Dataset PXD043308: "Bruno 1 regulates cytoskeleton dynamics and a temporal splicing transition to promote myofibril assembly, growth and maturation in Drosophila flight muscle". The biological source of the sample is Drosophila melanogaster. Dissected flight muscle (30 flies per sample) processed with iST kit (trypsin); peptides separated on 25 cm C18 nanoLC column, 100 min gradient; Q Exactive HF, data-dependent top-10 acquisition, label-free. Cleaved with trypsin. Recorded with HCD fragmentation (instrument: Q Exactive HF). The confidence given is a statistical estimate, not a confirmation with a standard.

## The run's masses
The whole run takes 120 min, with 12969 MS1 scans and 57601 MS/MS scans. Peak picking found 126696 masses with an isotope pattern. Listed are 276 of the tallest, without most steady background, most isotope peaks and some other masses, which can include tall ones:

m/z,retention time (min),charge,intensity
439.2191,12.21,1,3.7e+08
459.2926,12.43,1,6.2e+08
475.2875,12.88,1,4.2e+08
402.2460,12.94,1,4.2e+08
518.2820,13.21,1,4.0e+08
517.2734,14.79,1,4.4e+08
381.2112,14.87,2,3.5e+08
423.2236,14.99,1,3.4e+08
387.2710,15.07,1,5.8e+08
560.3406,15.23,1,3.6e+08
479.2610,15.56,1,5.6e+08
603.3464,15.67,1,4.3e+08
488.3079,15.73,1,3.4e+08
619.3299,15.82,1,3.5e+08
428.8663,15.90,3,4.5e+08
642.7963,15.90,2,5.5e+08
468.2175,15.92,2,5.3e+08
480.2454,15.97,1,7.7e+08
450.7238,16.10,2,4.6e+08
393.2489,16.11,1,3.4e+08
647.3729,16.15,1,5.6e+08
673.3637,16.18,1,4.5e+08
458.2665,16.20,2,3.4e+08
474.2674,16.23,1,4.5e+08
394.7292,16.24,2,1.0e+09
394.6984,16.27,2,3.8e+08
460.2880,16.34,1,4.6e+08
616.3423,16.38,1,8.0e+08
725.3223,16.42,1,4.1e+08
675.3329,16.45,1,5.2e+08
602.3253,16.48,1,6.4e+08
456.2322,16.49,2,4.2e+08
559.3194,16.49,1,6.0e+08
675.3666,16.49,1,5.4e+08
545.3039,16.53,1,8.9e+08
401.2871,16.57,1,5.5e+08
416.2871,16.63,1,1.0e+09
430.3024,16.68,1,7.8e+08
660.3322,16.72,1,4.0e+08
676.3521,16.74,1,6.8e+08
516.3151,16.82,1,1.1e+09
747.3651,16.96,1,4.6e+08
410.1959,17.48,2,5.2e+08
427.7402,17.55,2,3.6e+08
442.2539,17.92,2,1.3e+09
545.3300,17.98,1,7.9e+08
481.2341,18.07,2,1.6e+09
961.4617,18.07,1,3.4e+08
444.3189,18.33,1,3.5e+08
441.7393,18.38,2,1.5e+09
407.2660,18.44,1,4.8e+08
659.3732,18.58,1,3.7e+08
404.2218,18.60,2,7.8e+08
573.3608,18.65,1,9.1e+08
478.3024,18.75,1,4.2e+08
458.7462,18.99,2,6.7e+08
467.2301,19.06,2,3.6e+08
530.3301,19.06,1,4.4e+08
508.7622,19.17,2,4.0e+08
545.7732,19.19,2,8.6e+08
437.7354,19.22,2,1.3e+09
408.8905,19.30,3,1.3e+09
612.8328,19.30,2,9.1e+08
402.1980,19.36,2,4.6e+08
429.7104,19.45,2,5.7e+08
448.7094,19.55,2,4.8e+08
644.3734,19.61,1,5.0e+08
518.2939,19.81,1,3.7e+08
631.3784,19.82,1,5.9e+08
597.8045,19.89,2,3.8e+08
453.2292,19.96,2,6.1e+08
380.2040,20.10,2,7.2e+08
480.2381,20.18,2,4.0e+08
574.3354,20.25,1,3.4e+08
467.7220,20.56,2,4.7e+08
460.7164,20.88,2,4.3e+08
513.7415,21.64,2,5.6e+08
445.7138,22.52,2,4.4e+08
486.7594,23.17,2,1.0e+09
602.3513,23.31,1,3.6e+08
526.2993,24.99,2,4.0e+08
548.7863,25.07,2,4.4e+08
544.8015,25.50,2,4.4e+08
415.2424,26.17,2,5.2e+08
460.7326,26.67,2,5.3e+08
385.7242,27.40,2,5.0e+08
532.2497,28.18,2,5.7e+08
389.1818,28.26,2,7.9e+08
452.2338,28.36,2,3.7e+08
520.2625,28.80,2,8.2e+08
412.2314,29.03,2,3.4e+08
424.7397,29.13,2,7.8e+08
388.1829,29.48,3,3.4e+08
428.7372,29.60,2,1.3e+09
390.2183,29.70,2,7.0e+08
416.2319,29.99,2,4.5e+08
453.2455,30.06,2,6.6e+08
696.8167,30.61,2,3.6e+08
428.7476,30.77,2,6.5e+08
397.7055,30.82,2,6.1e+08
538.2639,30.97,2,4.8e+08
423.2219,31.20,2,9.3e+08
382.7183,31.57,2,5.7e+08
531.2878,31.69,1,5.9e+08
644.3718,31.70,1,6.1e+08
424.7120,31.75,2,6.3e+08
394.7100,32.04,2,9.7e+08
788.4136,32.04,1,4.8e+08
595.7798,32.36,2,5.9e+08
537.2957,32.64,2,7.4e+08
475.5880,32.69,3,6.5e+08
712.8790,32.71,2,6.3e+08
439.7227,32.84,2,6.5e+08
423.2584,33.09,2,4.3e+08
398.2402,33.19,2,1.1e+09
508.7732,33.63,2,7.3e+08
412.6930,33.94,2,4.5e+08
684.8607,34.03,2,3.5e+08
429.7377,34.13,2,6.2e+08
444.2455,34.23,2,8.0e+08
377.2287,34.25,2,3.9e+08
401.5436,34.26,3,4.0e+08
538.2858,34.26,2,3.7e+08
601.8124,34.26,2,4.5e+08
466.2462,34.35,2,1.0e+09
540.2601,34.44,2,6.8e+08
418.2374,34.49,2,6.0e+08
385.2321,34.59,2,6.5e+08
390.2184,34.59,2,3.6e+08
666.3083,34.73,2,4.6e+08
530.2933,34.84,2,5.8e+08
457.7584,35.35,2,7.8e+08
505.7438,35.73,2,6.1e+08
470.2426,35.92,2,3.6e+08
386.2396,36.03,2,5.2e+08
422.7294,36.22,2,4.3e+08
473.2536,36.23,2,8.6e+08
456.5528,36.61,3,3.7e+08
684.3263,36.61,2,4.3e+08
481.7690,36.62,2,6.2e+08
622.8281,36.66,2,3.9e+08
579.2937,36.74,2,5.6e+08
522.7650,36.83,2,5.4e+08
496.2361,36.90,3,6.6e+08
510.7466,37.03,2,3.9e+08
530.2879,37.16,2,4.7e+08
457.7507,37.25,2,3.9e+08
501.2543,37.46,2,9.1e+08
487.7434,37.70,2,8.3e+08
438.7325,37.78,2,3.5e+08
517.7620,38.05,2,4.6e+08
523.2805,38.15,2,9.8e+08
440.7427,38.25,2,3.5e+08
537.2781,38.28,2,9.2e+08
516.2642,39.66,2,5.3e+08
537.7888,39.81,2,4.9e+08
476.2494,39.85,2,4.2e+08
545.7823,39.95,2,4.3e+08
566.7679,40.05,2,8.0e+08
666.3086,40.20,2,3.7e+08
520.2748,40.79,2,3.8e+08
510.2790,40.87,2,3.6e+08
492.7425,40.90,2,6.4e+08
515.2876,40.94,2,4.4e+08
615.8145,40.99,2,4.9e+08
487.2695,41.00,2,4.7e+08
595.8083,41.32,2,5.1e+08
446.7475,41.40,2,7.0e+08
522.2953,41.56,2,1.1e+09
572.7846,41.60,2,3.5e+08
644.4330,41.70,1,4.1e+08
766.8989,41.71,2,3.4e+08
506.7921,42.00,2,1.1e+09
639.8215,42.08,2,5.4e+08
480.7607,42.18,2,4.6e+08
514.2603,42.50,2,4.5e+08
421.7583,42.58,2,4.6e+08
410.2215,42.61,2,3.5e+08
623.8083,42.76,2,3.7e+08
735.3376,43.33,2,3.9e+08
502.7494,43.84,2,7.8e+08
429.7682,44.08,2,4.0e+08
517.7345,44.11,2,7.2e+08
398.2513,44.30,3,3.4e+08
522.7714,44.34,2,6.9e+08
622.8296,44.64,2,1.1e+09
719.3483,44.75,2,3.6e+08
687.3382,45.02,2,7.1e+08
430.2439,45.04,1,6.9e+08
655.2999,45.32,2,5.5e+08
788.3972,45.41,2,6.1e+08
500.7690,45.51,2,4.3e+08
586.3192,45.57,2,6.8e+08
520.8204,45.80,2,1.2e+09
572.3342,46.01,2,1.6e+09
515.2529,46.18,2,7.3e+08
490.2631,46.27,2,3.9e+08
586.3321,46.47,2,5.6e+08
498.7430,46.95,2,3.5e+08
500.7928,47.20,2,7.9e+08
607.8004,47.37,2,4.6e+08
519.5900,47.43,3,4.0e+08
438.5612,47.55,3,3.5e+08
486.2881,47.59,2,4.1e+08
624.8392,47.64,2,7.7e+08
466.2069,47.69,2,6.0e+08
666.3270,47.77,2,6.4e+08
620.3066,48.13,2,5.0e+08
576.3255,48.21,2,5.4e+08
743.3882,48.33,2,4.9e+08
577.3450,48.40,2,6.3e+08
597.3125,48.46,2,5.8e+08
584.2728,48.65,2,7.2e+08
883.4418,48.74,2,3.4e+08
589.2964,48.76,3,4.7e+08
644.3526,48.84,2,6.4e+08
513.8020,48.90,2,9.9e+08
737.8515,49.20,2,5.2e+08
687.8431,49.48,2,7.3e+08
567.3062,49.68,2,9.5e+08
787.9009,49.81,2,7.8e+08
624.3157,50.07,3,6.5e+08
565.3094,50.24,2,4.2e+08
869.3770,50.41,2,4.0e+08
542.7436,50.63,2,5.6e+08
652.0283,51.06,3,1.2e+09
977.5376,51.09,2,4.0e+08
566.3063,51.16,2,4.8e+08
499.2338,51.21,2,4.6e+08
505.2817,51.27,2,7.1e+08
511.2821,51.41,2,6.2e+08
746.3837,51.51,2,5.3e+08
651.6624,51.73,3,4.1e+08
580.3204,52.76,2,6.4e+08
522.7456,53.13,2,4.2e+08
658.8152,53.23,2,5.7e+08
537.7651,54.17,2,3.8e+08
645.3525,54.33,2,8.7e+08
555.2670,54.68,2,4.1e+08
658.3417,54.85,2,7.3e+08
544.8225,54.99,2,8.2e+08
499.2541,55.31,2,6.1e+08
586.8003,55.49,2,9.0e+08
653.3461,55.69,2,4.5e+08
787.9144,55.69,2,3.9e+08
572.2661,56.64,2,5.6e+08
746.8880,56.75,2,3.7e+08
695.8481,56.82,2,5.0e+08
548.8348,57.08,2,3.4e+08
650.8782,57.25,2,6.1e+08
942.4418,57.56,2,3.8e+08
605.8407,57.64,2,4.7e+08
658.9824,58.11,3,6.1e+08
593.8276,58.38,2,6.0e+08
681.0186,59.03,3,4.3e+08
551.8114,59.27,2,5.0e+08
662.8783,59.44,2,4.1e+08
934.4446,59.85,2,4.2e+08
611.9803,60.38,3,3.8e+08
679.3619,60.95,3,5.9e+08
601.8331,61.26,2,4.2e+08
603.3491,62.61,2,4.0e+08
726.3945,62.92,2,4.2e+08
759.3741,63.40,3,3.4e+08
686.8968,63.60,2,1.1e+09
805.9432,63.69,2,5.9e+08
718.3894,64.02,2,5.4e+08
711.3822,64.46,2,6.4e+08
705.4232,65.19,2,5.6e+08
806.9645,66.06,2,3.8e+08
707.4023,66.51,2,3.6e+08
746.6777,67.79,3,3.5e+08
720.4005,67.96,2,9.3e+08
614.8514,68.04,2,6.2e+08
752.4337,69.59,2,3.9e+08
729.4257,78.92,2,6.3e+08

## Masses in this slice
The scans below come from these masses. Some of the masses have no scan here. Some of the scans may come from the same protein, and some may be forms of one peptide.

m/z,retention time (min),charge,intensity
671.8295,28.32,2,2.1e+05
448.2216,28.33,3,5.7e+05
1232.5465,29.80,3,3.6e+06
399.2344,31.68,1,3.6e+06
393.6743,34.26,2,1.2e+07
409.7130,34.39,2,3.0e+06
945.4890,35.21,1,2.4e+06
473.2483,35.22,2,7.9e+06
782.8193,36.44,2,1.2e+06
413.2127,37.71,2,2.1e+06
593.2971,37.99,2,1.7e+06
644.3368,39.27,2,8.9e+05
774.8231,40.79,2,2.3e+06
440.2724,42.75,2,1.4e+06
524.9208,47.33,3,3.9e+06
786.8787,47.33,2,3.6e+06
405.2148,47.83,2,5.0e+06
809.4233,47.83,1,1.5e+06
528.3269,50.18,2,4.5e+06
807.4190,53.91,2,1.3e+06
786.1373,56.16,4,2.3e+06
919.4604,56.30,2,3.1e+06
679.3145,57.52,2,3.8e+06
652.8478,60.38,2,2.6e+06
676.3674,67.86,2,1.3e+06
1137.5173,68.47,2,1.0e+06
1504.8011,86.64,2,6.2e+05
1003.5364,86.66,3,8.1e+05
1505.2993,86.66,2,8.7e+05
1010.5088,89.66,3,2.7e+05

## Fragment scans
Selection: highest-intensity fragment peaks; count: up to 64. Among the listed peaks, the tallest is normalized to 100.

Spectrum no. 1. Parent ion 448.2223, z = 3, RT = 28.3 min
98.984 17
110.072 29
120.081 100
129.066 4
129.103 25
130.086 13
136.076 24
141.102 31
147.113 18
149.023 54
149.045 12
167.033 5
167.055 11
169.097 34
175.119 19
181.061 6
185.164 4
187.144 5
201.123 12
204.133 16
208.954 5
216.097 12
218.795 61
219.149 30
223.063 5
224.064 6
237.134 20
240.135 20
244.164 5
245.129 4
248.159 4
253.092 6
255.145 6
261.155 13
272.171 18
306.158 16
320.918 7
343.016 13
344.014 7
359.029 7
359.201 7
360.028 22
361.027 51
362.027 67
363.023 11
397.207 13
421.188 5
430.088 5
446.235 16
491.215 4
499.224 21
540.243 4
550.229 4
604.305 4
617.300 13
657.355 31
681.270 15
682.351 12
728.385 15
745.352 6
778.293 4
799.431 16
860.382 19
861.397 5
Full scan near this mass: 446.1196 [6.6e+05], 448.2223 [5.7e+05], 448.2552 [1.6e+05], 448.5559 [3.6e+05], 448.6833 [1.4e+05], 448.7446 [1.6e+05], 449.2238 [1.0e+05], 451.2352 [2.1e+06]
Top candidate: FVVHDQGNSSPR
P(correct): 99%
Source protein: Secretory 24CD, isoform C (Sec24CD, M9PC99)
Ion assignments:
imm. H: 110.072
imm. F: 120.081
y1: 175.119
a2: 219.149
y2-NH3: 255.145
y2: 272.171
y3: 359.201
y4: 446.235
y9^2+: 499.224
y10-NH3^2+: 540.243
y6: 617.300
y7: 745.352
y8: 860.382

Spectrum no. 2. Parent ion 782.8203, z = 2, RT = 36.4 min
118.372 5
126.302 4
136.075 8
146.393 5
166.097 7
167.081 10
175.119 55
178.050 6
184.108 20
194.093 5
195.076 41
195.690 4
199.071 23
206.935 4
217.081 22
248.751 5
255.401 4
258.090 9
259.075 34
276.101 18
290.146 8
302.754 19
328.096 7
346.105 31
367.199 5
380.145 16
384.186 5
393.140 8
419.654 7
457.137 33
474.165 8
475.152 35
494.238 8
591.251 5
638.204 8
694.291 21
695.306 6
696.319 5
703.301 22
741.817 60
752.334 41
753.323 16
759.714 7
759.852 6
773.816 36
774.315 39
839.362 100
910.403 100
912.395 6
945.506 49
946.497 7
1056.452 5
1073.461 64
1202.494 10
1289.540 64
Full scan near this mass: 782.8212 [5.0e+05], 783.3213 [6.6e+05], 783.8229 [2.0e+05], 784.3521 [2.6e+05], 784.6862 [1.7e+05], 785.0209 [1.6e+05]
Top candidate: QM(+15.99)SEYASGSNGFDR
P(correct): 99%
Source protein: CG16985 protein (BcDNA:RE30174, Q9VZZ6)
Ion assignments:
imm. Y: 136.075
y1: 175.119
internal SE-H2O: 199.071
internal SE: 217.081
b2-H2O: 258.090
b2-NH3: 259.075
b2: 276.101
y2: 290.146
b3-NH3: 346.105
internal SEY: 380.145
b4-H2O: 474.165
b4-NH3: 475.152
y4: 494.238
y5-NH3: 591.251
b5-NH3: 638.204
y6: 695.306
y7: 752.334
precursor-H2O^2+: 773.816
precursor-NH3^2+: 774.315
y8: 839.362
y9: 910.403
y10-NH3: 1056.452
y10: 1073.461
y11: 1202.494
y12: 1289.540

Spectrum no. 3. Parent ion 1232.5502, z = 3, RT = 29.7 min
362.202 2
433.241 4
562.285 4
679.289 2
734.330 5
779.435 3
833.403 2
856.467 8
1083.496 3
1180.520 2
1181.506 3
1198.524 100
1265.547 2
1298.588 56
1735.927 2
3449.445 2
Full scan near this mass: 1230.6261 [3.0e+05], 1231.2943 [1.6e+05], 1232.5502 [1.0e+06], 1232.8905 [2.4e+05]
Top candidate: no peptide assigned

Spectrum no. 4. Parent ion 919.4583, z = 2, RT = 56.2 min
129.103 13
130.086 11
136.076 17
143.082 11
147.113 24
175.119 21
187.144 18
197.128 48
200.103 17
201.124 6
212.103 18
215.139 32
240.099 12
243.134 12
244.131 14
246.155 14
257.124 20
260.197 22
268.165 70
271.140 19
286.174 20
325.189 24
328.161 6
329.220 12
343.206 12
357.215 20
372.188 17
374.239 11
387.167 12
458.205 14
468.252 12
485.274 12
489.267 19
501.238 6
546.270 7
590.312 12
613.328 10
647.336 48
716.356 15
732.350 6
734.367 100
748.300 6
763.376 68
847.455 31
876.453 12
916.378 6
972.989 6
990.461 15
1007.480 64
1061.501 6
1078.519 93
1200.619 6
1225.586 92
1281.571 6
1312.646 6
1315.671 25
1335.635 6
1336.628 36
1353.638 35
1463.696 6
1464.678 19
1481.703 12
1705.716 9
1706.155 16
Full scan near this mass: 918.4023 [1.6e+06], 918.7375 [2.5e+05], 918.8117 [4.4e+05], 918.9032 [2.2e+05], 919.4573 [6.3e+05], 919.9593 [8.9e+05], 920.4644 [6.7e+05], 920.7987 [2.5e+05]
Top candidate: LTAAQQFAC(+57.02)ISGTNDLK
P(correct): 99%
Source protein: L-gulonate 3-dehydrogenase (Had1, Q9VXI1)
Ion assignments:
y1-H2O: 129.103
y1-NH3: 130.086
internal AA: 143.082
y1: 147.113
a2: 187.144
b2-H2O: 197.128
internal AQ: 200.103
internal IS: 201.124
b2: 215.139
internal TAA: 244.131
internal QQ: 257.124
y2: 260.197
b3-H2O: 268.165
internal AAQ: 271.140
b3: 286.174
internal AQQ: 328.161
a4: 329.220
b4: 357.215
internal TAAQ: 372.188
b5: 485.274
y4: 489.267
y5: 590.312
b6: 613.328
y6: 647.336
y7-H2O: 716.356
y13-H2O^2+: 732.350
y7: 734.367
y8: 847.455
y9-NH3: 990.461
y9: 1007.480
y10-NH3: 1061.501
y10: 1078.519
y11: 1225.586
y12-H2O: 1335.635
y12-NH3: 1336.628
y12: 1353.638
b14: 1463.696
y13-NH3: 1464.678
y13: 1481.703

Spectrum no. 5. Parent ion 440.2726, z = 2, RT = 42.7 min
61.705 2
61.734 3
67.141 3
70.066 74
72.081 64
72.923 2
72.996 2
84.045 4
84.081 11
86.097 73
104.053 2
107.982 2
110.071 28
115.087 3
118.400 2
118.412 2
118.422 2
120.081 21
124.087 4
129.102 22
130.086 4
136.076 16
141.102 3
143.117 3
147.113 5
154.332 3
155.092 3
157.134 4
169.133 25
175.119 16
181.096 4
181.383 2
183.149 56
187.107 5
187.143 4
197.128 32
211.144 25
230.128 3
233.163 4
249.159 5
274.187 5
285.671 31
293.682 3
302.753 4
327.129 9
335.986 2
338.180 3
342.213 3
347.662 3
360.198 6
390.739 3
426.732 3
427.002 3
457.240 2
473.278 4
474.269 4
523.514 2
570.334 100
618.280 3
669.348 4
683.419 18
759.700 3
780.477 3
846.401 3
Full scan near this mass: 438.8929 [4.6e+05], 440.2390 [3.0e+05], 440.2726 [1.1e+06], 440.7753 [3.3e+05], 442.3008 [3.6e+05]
Top candidate: VPLPINAR
P(correct): 99%
Source protein: FAD-dependent oxidoreductase domain-containing protein 1 homolog (l(2)37Bb, Q9VJ10)
Ion assignments:
imm. P: 70.066
imm. V: 72.081
imm. L/I: 86.097
a2: 169.133
y1: 175.119
internal PL-CO: 183.149
b2: 197.128
internal PL: 211.144
y5^2+: 285.671
y6^2+: 342.213
y3: 360.198
y7^2+: 390.739
y4: 473.278
y5: 570.334
y6: 683.419
y7: 780.477

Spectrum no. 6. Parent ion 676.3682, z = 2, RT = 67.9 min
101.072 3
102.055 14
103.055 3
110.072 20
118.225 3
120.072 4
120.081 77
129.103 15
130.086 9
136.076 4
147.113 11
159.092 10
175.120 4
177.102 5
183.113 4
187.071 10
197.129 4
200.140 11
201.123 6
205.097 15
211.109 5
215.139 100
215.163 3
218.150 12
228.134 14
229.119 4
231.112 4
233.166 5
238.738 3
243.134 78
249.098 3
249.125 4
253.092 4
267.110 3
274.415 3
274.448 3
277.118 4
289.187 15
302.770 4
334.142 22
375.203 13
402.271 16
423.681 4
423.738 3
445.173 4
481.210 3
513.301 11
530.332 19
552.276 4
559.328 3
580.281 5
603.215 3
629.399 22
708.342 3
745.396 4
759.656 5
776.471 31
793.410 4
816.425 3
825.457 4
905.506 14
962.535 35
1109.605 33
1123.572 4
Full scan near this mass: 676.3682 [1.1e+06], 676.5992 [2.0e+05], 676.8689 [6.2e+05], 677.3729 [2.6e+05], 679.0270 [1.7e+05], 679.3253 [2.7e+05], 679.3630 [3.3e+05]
Top candidate: LEFGEFVQLAAK
P(correct): 99%
Source protein: Troponin C, isoform 3 (TpnC73F, P47949)
Ion assignments:
imm. Q: 101.072
imm. E: 102.055
imm. F: 120.081
y1-H2O: 129.103
y1-NH3: 130.086
y1: 147.113
internal FG-CO: 177.102
internal GE: 187.071
y2-H2O: 200.140
y2-NH3: 201.123
internal FG: 205.097
a2: 215.139
y2: 218.150
internal VQ: 228.134
b2: 243.134
internal EF-CO: 249.125
internal EF: 277.118
y3: 289.187
internal EFG: 334.142
internal FVQ: 375.203
y4: 402.271
internal FGEF: 481.210
y5-NH3: 513.301
y5: 530.332
y6: 629.399
y7: 776.471
y8: 905.506
y9: 962.535
y10: 1109.605

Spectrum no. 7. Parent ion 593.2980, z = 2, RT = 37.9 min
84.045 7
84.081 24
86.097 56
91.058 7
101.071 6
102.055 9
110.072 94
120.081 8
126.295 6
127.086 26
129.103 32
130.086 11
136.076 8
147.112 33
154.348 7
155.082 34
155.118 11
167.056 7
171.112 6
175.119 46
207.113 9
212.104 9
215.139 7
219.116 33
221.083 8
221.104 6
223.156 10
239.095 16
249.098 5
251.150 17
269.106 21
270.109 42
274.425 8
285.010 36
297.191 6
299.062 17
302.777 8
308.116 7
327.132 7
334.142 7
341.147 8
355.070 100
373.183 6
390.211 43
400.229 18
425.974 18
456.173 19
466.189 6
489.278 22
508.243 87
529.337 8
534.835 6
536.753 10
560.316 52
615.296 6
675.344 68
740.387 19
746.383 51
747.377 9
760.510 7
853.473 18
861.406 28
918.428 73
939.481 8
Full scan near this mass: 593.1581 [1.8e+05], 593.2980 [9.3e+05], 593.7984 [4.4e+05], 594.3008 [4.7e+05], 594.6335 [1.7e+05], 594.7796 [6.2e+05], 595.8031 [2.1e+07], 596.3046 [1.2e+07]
Top candidate: LGPGDADAVSQR
P(correct): 99%
Source protein: FI01422p (Spn43Ab, A1Z6V5)
Ion assignments:
imm. Q-NH3: 84.045
imm. L/I: 86.097
imm. Q: 101.071
b2: 171.112
y1: 175.119
internal GPG: 212.104
internal PGD: 270.109
internal GPGD: 327.132
internal PGDA: 341.147
y3-NH3: 373.183
y3: 390.211
internal PGDAD: 456.173
y4: 489.278
y10^2+: 508.243
y11^2+: 536.753
y5: 560.316
y6: 675.344
y7: 746.383
y8: 861.406
y9: 918.428

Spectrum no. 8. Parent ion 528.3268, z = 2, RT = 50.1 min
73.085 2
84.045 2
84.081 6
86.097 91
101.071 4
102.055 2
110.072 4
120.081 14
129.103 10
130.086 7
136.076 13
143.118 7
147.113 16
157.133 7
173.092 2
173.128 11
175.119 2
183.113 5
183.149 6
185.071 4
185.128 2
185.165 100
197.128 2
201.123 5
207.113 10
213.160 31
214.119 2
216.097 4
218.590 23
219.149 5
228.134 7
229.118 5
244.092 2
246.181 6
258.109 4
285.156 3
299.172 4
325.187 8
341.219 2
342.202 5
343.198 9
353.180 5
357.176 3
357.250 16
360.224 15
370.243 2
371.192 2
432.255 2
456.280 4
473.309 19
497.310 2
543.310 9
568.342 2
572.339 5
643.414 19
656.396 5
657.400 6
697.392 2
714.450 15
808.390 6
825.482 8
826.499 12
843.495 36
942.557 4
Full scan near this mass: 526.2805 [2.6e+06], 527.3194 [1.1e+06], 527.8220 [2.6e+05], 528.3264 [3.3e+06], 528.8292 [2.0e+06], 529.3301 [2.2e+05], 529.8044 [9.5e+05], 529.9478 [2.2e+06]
Top candidate: LVEAGILNVK
P(correct): 99%
Source protein: L-gulonate 3-dehydrogenase (Had1, Q9VXI1)
Ion assignments:
imm. E-H2O: 84.045
imm. K-NH3: 84.081
imm. L/I: 86.097
imm. E: 102.055
y1-H2O: 129.103
y1-NH3: 130.086
y1: 147.113
a2: 185.165
internal VE-CO: 201.123
b2: 213.160
internal NV: 214.119
internal LN: 228.134
internal VE: 229.118
y2: 246.181
internal EAG: 258.109
internal ILN: 341.219
b3: 342.202
y3-NH3: 343.198
internal VEAG: 357.176
y3: 360.224
internal EAGI: 371.192
y4-NH3: 456.280
y4: 473.309
y6: 643.414
y7: 714.450
y8-H2O: 825.482
y8: 843.495
y9: 942.557

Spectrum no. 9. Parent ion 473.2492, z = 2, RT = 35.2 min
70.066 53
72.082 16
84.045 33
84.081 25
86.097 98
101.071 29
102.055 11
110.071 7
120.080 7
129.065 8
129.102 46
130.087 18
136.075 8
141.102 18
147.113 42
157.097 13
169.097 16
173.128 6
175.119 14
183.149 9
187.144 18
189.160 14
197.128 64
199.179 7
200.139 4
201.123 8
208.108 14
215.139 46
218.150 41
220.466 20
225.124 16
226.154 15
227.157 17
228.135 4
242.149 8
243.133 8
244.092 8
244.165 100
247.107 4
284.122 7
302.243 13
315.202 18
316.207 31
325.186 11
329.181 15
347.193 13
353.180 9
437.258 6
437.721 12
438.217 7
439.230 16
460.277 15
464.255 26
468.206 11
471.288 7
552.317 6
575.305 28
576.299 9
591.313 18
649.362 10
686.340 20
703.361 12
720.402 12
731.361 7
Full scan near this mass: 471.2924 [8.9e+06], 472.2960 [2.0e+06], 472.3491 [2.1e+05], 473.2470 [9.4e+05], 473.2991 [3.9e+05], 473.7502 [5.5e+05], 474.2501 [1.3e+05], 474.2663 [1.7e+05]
Top candidate: ELQDLEAK
P(correct): 99%
Source protein: L-gulonate 3-dehydrogenase (Had1, Q9VXI1)
Ion assignments:
imm. E-H2O: 84.045
imm. K-NH3: 84.081
imm. L/I: 86.097
imm. Q: 101.071
a1: 102.055
y1-H2O: 129.102
y1-NH3: 130.087
y1: 147.113
y2-H2O: 200.139
y2-NH3: 201.123
a2: 215.139
y2: 218.150
b2-H2O: 225.124
b2: 243.133
y3-H2O: 329.181
y3: 347.193
b3-H2O: 353.180
y4: 460.277
b4-H2O: 468.206
y5: 575.305
y6-NH3: 686.340
y6: 703.361

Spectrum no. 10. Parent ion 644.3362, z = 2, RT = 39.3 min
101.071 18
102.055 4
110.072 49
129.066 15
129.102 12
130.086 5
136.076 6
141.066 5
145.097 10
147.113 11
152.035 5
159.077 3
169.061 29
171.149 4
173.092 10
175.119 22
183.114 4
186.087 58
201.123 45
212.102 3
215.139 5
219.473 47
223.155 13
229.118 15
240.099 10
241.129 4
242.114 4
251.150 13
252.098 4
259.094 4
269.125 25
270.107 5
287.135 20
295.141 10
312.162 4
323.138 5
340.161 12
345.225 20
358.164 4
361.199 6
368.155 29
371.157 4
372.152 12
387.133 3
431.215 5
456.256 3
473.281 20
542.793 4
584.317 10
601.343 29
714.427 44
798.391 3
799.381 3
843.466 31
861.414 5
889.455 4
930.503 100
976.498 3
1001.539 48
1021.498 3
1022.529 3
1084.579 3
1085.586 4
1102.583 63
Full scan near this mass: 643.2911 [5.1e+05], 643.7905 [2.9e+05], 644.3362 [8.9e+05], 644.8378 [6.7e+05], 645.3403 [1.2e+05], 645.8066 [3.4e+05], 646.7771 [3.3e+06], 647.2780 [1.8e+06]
Top candidate: GQTASELQQGLR
P(correct): 99%
Source protein: FI01422p (Spn43Ab, A1Z6V5)
Ion assignments:
imm. Q: 101.071
imm. E: 102.055
internal AS-H2O: 141.066
internal TA-CO: 145.097
internal AS: 159.077
b2-NH3: 169.061
internal TA: 173.092
y1: 175.119
b2: 186.087
b3-H2O: 269.125
b3-NH3: 270.107
b3: 287.135
b4-H2O: 340.161
y3: 345.225
y4-NH3: 456.256
y4: 473.281
y10-H2O^2+: 542.793
y5-NH3: 584.317
y5: 601.343
y6: 714.427
y7: 843.466
y8: 930.503
y9: 1001.539
y10-H2O: 1084.579
y10-H2O iso1: 1085.586
y10: 1102.583

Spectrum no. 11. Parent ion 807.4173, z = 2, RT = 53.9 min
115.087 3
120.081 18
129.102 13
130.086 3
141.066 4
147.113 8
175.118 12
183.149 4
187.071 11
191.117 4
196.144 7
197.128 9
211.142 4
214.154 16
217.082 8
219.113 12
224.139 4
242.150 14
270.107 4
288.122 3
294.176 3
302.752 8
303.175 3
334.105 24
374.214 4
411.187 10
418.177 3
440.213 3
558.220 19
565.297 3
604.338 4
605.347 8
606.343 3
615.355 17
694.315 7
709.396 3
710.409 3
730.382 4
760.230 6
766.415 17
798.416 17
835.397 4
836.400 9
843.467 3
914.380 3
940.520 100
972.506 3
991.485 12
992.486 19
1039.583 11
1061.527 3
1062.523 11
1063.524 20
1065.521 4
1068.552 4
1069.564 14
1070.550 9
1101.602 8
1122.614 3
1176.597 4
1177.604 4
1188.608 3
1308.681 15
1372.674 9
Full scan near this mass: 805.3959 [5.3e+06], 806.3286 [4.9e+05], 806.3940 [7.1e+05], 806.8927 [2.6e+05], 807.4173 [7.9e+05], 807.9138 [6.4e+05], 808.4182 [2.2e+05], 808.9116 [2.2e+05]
Top candidate: QLGEM(+15.99)VPLDQLAQR
P(correct): 99%
Source protein: L-gulonate 3-dehydrogenase (Had1, Q9VXI1)
Ion assignments:
y1: 175.118
a2: 214.154
b2-H2O: 224.139
b2: 242.150
y2: 303.175
internal GEM(+15.99): 334.105
y3: 374.214
b4-NH3: 411.187
b5-NH3: 558.220
y5: 615.355
y6: 730.382
precursor-H2O^2+: 798.416
y7: 843.467
y8: 940.520
y9: 1039.583
y12-CH4SO: 1308.681
y12: 1372.674

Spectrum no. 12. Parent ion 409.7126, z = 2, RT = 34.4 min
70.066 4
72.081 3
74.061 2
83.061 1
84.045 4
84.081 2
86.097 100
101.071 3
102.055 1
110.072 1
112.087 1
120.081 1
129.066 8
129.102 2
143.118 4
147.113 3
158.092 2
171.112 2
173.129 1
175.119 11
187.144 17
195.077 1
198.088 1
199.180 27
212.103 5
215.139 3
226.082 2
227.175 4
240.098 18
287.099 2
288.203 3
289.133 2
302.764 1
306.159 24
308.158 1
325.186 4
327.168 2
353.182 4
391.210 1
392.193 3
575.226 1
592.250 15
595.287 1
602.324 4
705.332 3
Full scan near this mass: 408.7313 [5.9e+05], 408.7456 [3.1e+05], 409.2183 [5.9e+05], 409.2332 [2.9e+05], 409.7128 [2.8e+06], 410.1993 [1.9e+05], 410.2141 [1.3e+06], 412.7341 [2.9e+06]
Top candidate: LLGNDMR
P(correct): 99%
Source protein: FAD-dependent oxidoreductase domain-containing protein 1 homolog (l(2)37Bb, Q9VJ10)
Ion assignments:
imm. L/I: 86.097
imm. R-NH3: 112.087
internal LG-CO: 143.118
y1-NH3: 158.092
internal LG: 171.112
y1: 175.119
a2: 199.180
b2: 227.175
internal GND: 287.099
y2-NH3: 289.133
y2: 306.159
y5-NH3: 575.226
y5: 592.250
y6: 705.332

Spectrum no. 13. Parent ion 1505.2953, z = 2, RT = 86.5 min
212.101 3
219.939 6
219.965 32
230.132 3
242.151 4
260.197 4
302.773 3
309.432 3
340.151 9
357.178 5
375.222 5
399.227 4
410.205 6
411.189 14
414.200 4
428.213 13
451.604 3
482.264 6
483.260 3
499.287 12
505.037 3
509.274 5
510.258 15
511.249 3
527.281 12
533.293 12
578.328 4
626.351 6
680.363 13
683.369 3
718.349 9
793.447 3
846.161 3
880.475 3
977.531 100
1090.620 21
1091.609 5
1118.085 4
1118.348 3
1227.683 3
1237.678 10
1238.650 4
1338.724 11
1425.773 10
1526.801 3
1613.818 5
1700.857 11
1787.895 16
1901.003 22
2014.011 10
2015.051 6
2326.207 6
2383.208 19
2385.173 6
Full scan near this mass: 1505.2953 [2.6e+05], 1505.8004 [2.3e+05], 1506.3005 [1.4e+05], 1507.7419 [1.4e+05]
Top candidate: QLDAVVGPNTILSSSTSTFLPSLFSADLK at M+1
P(correct): 99%
Source protein: L-gulonate 3-dehydrogenase (Had1, Q9VXI1)
Ion assignments:
internal PN: 212.101
b2: 242.151
y2: 260.197
b3-NH3: 340.151
b3: 357.178
y3: 375.222
b4-H2O: 410.205
b4-NH3: 411.189
b4: 428.213
a5: 499.287
b5-H2O: 509.274
b5-NH3: 510.258
b5: 527.281
y5: 533.293
b6: 626.351
y6: 680.363
b7: 683.369
y7: 793.447
y8: 880.475
y9: 977.531
y10: 1090.620
y11: 1237.678
y12: 1338.724
y13: 1425.773
y14: 1526.801
y15: 1613.818
y16: 1700.857
y17: 1787.895
y18: 1901.003
b20-H2O: 2014.011
b20-NH3: 2015.051
y22: 2326.207
y23: 2383.208

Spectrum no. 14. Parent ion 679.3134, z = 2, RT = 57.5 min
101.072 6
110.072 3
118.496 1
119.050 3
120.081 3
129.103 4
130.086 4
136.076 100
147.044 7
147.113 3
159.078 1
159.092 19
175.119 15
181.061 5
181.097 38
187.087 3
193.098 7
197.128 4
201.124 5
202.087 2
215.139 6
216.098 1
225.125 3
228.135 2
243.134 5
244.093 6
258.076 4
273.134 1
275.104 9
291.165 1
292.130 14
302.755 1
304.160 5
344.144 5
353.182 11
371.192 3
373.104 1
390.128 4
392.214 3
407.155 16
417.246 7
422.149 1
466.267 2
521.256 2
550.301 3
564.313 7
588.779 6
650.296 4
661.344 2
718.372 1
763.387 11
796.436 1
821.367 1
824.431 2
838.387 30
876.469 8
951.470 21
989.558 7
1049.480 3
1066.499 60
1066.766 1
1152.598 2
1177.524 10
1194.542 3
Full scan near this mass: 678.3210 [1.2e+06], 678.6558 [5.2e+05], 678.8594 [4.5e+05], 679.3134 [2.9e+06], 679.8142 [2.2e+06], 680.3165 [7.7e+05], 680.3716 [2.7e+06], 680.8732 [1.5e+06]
Top candidate: YQDLC(+57.02)NFLER
P(correct): 99%
Source protein: GH17623p (CG3364, Q7K332)
Ion assignments:
imm. Q: 101.072
imm. F: 120.081
imm. Y: 136.076
y1: 175.119
internal LE-CO: 215.139
internal QD-CO: 216.098
internal LE-H2O: 225.125
internal LE: 243.134
internal QD: 244.093
b2-NH3: 275.104
b2: 292.130
y2: 304.160
b3-NH3: 390.128
b3: 407.155
y3: 417.246
internal C(+57.02)NF: 422.149
y4: 564.313
y9-H2O^2+: 588.779
y6-NH3: 821.367
y6: 838.387
y7: 951.470
y8-NH3: 1049.480
y8: 1066.499
y9-NH3: 1177.524

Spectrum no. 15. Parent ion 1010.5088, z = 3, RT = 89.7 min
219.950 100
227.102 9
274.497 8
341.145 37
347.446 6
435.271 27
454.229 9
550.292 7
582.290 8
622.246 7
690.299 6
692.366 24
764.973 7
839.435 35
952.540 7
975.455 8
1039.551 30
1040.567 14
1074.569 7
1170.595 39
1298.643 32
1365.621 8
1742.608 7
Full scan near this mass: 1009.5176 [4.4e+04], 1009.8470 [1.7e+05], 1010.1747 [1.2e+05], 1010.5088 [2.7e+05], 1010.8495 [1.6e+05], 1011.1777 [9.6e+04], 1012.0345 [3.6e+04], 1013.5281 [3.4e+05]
Top candidate: VSVGGLC(+57.02)QQFSLPENIQMSLFAADFLR at M+2
P(correct): 80%
Not ruled out: VSVGGLC(+57.02)QQFSLPEN(+0.98)IQMSLFAADFLR at M+1 [5%]; something else [15%]
Source protein: FAD-dependent oxidoreductase domain-containing protein 1 homolog (l(2)37Bb, Q9VJ10)
Ion assignments (best match):
internal PE: 227.102
internal PEN: 341.145
y3: 435.271
internal LPEN: 454.229
y4: 550.292
y6: 692.366
y7: 839.435
y8: 952.540
y9: 1039.551
y10: 1170.595
y11: 1298.643

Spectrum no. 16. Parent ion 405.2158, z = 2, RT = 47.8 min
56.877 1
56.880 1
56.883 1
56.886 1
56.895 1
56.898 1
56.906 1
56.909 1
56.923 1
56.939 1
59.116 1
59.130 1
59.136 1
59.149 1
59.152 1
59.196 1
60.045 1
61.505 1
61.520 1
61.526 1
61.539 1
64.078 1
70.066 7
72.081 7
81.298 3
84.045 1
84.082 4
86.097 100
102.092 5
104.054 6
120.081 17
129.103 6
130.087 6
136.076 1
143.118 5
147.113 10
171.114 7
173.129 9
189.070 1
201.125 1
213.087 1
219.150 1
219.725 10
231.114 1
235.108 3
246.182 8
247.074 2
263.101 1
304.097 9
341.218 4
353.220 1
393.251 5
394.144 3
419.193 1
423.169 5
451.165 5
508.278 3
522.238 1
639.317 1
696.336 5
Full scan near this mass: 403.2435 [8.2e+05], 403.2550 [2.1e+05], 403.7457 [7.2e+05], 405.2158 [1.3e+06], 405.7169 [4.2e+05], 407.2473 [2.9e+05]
Top candidate: LGMDFVK
P(correct): 99%
Source protein: CG16985 protein (BcDNA:RE30174, Q9VZZ6)
Ion assignments:
imm. V: 72.081
imm. K-NH3: 84.082
imm. L/I: 86.097
imm. M: 104.054
imm. F: 120.081
y1-H2O: 129.103
y1-NH3: 130.087
a2: 143.118
y1: 147.113
b2: 171.114
internal GM: 189.070
internal DF-CO: 235.108
y2: 246.182
internal MD: 247.074
internal DF: 263.101
internal GMD: 304.097
y3: 393.251
internal MDF: 394.144
internal GMDF: 451.165
y4: 508.278
y5: 639.317
y6: 696.336

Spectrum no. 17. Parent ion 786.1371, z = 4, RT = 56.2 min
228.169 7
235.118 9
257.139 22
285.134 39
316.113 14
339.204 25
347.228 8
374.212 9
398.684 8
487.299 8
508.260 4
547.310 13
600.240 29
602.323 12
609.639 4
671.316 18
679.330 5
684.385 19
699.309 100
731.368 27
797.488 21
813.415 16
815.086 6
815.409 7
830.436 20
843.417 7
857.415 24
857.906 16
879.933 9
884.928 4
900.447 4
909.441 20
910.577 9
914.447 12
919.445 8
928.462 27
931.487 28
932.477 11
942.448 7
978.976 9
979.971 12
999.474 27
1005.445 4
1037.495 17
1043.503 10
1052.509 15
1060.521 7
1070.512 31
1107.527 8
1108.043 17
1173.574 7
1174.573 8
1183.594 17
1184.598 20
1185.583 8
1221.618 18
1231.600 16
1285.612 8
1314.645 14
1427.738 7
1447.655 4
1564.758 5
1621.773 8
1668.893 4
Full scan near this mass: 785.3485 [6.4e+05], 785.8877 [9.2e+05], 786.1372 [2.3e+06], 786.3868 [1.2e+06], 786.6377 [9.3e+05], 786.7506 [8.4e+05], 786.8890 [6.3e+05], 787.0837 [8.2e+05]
Top candidate: HFGEEVPLQFTPHGHLMLAGEEHAESLK at M+1
P(correct): 98%
Source protein: FAD-dependent oxidoreductase domain-containing protein 1 homolog (l(2)37Bb, Q9VJ10)
Ion assignments:
internal PH: 235.118
a2: 257.139
b2: 285.134
internal GEE: 316.113
internal PLQ: 339.204
y3: 347.228
b7^2+: 398.684
y5: 547.310
b5: 600.240
b16^3+: 609.639
a6: 671.316
b6: 699.309
y7: 813.415
b15^2+: 857.415
y16^2+: 879.933
b8: 909.441
y17-H2O^2+: 919.445
y17^2+: 928.462
y8: 942.448
y18^2+: 978.976
y9: 999.474
b9: 1037.495
y19-H2O^2+: 1043.503
y19^2+: 1052.509
y10: 1070.512
y20-H2O^2+: 1107.527
y20-NH3^2+: 1108.043
y11: 1183.594
y11 iso1: 1184.598
y22^2+: 1221.618
b11: 1285.612
y12: 1314.645
y13: 1427.738
y14: 1564.758
y15: 1621.773

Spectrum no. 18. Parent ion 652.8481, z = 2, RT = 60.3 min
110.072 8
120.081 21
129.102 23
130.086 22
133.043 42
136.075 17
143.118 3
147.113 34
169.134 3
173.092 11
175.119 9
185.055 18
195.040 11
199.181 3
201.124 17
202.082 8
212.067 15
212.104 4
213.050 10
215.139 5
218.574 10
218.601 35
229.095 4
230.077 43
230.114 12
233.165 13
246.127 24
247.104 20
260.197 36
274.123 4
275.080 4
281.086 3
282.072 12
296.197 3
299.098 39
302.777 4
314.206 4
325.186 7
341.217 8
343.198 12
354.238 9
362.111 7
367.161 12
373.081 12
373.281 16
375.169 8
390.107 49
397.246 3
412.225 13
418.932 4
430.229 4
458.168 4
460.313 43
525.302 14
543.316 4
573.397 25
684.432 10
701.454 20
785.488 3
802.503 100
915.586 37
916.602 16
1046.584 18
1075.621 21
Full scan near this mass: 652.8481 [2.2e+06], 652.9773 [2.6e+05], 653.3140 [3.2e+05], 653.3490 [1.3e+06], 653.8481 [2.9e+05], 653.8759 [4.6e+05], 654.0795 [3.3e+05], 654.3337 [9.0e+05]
Top candidate: DNC(+57.02)LTQLSILK
P(correct): 99%
Source protein: L-gulonate 3-dehydrogenase (Had1, Q9VXI1)
Ion assignments:
y1-H2O: 129.102
y1-NH3: 130.086
imm. C(cam): 133.043
y1: 147.113
internal LS: 201.124
a2: 202.082
b2-H2O: 212.067
internal TQ-H2O: 212.104
b2-NH3: 213.050
internal LT: 215.139
b2: 230.077
internal TQ: 230.114
internal C(+57.02)L-CO: 246.127
y2: 260.197
internal C(+57.02)L: 274.123
internal NC(+57.02): 275.080
internal LSI-H2O: 296.197
internal LSI: 314.206
internal LTQ-H2O: 325.186
internal LTQ: 343.198
a3: 362.111
b3-NH3: 373.081
y3: 373.281
internal C(+57.02)LT: 375.169
b3: 390.107
internal TQLS: 430.229
y4: 460.313
y5: 573.397
y6-NH3: 684.432
y6: 701.454
y7: 802.503
y8: 915.586
y9: 1075.621

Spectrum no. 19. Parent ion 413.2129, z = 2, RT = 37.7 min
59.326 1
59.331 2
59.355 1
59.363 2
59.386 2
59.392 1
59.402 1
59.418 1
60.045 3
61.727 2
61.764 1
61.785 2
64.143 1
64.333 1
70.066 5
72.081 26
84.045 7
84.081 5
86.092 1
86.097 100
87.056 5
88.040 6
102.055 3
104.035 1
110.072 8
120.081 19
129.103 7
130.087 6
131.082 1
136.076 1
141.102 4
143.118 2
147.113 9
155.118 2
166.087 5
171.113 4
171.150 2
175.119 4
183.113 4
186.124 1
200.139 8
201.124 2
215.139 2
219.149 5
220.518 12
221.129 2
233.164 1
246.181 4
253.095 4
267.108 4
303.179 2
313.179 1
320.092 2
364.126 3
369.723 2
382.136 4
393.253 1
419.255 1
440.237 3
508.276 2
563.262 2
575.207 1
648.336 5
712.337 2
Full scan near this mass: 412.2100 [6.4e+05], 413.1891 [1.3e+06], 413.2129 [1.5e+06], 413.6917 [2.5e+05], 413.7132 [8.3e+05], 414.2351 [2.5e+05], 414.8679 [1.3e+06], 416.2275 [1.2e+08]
Against scan 16, this peptide measures about 15.99 Da heavier. Shared peaks include that scan's b2, y1, y2, y3 and y4. Shifted by that mass: that scan's y6 to 712.337.
Top candidate: LGM(+15.99)DFVK
P(correct): 99%
Source protein: CG16985 protein (BcDNA:RE30174, Q9VZZ6)
Ion assignments:
imm. V: 72.081
imm. K-NH3: 84.081
imm. L/I: 86.097
imm. D: 88.040
imm. F: 120.081
y1-H2O: 129.103
y1-NH3: 130.087
a2: 143.118
y1: 147.113
b2: 171.113
y2: 246.181
internal GM(+15.99)D: 320.092
y3: 393.253
y4: 508.276
y6-CH4SO: 648.336
y6: 712.337

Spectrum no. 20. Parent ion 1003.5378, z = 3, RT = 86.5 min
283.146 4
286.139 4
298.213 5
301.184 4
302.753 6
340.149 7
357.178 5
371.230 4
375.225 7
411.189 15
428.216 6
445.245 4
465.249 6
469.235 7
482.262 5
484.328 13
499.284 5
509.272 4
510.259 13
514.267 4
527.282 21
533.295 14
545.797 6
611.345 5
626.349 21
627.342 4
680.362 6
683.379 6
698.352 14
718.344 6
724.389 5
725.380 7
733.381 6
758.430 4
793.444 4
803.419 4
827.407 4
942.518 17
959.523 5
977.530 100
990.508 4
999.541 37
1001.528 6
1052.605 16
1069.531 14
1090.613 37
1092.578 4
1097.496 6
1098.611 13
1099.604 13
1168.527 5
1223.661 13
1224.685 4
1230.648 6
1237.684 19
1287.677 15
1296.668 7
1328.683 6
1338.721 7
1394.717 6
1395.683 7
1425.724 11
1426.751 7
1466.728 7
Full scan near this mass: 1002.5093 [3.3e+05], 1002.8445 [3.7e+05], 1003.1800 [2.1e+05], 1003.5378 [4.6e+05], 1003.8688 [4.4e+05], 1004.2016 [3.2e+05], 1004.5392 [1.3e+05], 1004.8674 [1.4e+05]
Top candidate: QLDAVVGPNTILSSSTSTFLPSLFSADLK
P(correct): 90%
Source protein: L-gulonate 3-dehydrogenase (Had1, Q9VXI1)
Ion assignments:
internal DAV: 286.139
b3-NH3: 340.149
b3: 357.178
y3: 375.225
b4-NH3: 411.189
b4: 428.216
internal FLPS: 445.245
b5-H2O: 509.272
b5-NH3: 510.259
b5: 527.282
y5: 533.295
b6: 626.349
y6: 680.362
b7: 683.379
y7: 793.444
y9-H2O: 959.523
y9: 977.530
y10: 1090.613
y11: 1237.684
y12: 1338.721

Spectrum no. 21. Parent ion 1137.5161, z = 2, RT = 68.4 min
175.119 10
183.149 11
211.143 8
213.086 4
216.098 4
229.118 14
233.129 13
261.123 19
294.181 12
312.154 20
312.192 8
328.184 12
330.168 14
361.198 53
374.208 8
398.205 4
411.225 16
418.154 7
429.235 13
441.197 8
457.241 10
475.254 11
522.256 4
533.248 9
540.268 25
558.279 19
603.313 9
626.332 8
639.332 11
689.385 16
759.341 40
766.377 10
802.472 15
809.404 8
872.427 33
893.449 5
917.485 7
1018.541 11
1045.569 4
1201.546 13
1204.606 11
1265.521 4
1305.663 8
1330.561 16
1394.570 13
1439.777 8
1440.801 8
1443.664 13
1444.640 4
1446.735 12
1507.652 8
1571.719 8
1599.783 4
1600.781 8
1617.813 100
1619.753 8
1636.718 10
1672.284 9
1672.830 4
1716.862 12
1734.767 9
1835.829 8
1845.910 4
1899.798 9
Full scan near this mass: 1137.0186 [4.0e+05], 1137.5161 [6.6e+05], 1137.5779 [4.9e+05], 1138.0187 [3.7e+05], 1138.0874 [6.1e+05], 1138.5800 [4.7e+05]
Top candidate: unknown

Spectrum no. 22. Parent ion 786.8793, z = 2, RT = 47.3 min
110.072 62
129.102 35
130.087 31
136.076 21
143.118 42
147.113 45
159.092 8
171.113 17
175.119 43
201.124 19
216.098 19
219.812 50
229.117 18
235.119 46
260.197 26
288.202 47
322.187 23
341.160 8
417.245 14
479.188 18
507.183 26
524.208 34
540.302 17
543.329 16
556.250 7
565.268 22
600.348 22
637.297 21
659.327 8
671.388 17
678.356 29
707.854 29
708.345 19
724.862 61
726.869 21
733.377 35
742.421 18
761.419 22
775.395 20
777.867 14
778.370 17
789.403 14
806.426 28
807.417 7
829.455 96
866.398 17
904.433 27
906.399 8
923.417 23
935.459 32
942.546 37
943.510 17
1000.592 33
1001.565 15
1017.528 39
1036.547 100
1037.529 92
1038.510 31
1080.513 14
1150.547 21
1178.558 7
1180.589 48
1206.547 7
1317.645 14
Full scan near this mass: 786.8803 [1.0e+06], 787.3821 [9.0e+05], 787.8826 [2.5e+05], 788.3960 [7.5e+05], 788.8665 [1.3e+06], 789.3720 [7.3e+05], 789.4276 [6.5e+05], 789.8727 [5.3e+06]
Top candidate: SAPHYIETAADEIR
P(correct): 90%
Source protein: non-specific serine/threonine protein kinase (Srpk79D, M9NGC6)
Ion assignments:
imm. H: 110.072
imm. Y: 136.076
y1: 175.119
y2: 288.202
y3: 417.245
b5: 556.250
y11^2+: 659.327
y12^2+: 707.854
y7: 775.395
precursor-NH3^2+: 778.370
y8: 904.433
y9: 1017.528
y10: 1180.589
y11: 1317.645

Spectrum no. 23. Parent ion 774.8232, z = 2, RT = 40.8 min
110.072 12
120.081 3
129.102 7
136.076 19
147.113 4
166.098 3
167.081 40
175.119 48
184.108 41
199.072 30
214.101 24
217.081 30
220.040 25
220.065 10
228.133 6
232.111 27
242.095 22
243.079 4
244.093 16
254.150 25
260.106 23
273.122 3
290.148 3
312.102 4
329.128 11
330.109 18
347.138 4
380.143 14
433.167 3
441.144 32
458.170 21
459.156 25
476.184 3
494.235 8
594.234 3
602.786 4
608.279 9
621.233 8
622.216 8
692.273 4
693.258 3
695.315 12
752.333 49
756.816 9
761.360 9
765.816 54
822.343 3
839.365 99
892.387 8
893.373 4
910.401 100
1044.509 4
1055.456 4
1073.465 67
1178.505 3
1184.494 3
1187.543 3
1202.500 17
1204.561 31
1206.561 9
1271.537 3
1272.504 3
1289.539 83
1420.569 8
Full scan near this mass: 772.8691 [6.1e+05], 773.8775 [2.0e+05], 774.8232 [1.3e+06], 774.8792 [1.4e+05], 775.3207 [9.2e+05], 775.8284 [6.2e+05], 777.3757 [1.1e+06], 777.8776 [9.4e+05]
Compared with scan 2, the neutral mass is about 15.99 Da lighter. The peaks in common include scan 2's y4, y6, y7, y8, y9, y10, y11 and y12. Shifted by that mass: that scan's b2 to 260.106.
Top candidate: QMSEYASGSNGFDR
P(correct): 99%
Source protein: CG16985 protein (BcDNA:RE30174, Q9VZZ6)
Ion assignments:
imm. F: 120.081
imm. Y: 136.076
y1: 175.119
internal SE-H2O: 199.072
internal SE: 217.081
a2: 232.111
b2-H2O: 242.095
b2-NH3: 243.079
b2: 260.106
y2-NH3: 273.122
y2: 290.148
b3-H2O: 329.128
b3-NH3: 330.109
b3: 347.138
internal SEY: 380.143
b4-H2O: 458.170
b4-NH3: 459.156
b4: 476.184
y4: 494.235
y5: 608.279
b5-H2O: 621.233
b5-NH3: 622.216
b6-H2O: 692.273
b6-NH3: 693.258
y6: 695.315
y7: 752.333
precursor-H2O^2+: 765.816
y8-NH3: 822.343
y8: 839.365
y9-H2O: 892.387
y9-NH3: 893.373
y9: 910.401
y10-H2O: 1055.456
y10: 1073.465
y11-H2O: 1184.494
y11: 1202.500
y12-H2O: 1271.537
y12-NH3: 1272.504
y12: 1289.539
y13: 1420.569

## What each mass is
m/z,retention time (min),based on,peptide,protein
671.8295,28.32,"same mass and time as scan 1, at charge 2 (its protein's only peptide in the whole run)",FVVHDQGNSSPR,Sec24CD (rests on one peptide)
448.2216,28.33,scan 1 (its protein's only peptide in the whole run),FVVHDQGNSSPR,Sec24CD (rests on one peptide)
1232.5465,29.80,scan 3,unknown,-
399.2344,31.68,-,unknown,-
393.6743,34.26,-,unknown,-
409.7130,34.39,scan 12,LLGNDMR,l(2)37Bb
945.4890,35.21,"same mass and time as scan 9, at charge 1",ELQDLEAK,Had1
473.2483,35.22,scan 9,ELQDLEAK,Had1
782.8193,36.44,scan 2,QM(+15.99)SEYASGSNGFDR,CG16985 protein (Q9VZZ6)
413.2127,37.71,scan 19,LGM(+15.99)DFVK,CG16985 protein (Q9VZZ6)
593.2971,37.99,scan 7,LGPGDADAVSQR,Spn43Ab
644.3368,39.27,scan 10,GQTASELQQGLR,Spn43Ab
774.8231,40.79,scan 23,QMSEYASGSNGFDR,CG16985 protein (Q9VZZ6)
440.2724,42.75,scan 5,VPLPINAR,l(2)37Bb
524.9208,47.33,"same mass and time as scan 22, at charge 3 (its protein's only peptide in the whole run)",SAPHYIETAADEIR,Srpk79D (rests on one peptide)
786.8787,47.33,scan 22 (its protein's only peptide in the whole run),SAPHYIETAADEIR,Srpk79D (rests on one peptide)
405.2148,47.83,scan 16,LGMDFVK,CG16985 protein (Q9VZZ6)
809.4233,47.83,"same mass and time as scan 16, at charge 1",LGMDFVK,CG16985 protein (Q9VZZ6)
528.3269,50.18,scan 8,LVEAGILNVK,Had1
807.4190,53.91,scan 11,QLGEM(+15.99)VPLDQLAQR,Had1
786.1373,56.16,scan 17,HFGEEVPLQFTPHGHLMLAGEEHAESLK at M+1,l(2)37Bb
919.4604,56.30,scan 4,LTAAQQFAC(+57.02)ISGTNDLK,Had1
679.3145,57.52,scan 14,YQDLC(+57.02)NFLER,GH17623p (Q7K332)
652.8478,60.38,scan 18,DNC(+57.02)LTQLSILK,Had1
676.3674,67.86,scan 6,LEFGEFVQLAAK,TpnC73F
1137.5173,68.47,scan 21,unknown,-
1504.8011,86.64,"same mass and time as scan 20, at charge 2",QLDAVVGPNTILSSSTSTFLPSLFSADLK,Had1
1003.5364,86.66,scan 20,QLDAVVGPNTILSSSTSTFLPSLFSADLK,Had1
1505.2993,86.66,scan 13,QLDAVVGPNTILSSSTSTFLPSLFSADLK at M+1,Had1
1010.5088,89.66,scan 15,VSVGGLC(+57.02)QQFSLPENIQMSLFAADFLR at M+2 (uncertain),l(2)37Bb

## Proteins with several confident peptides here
- Scans 2, 16, 19 and 23: 2 peptides of CG16985 protein (BcDNA:RE30174, Q9VZZ6). These scans cover residues 6-26 of its 149 residues.
- Scans 4, 8, 9, 11, 13, 18 and 20: 6 peptides of L-gulonate 3-dehydrogenase (Had1, Q9VXI1). These scans cover residues 51-58, 65-81, 107-135, 208-217, 282-295 and 300-310 of its 315 residues.
- Scans 5, 12, 15 and 17: 4 peptides of FAD-dependent oxidoreductase domain-containing protein 1 homolog (l(2)37Bb, Q9VJ10). These scans cover residues 46-52, 142-168, 173-200 and 344-351 of its 515 residues.
- Scans 7 and 10: 2 peptides of FI01422p (Spn43Ab, A1Z6V5). These scans cover residues 69-92 of its 393 residues.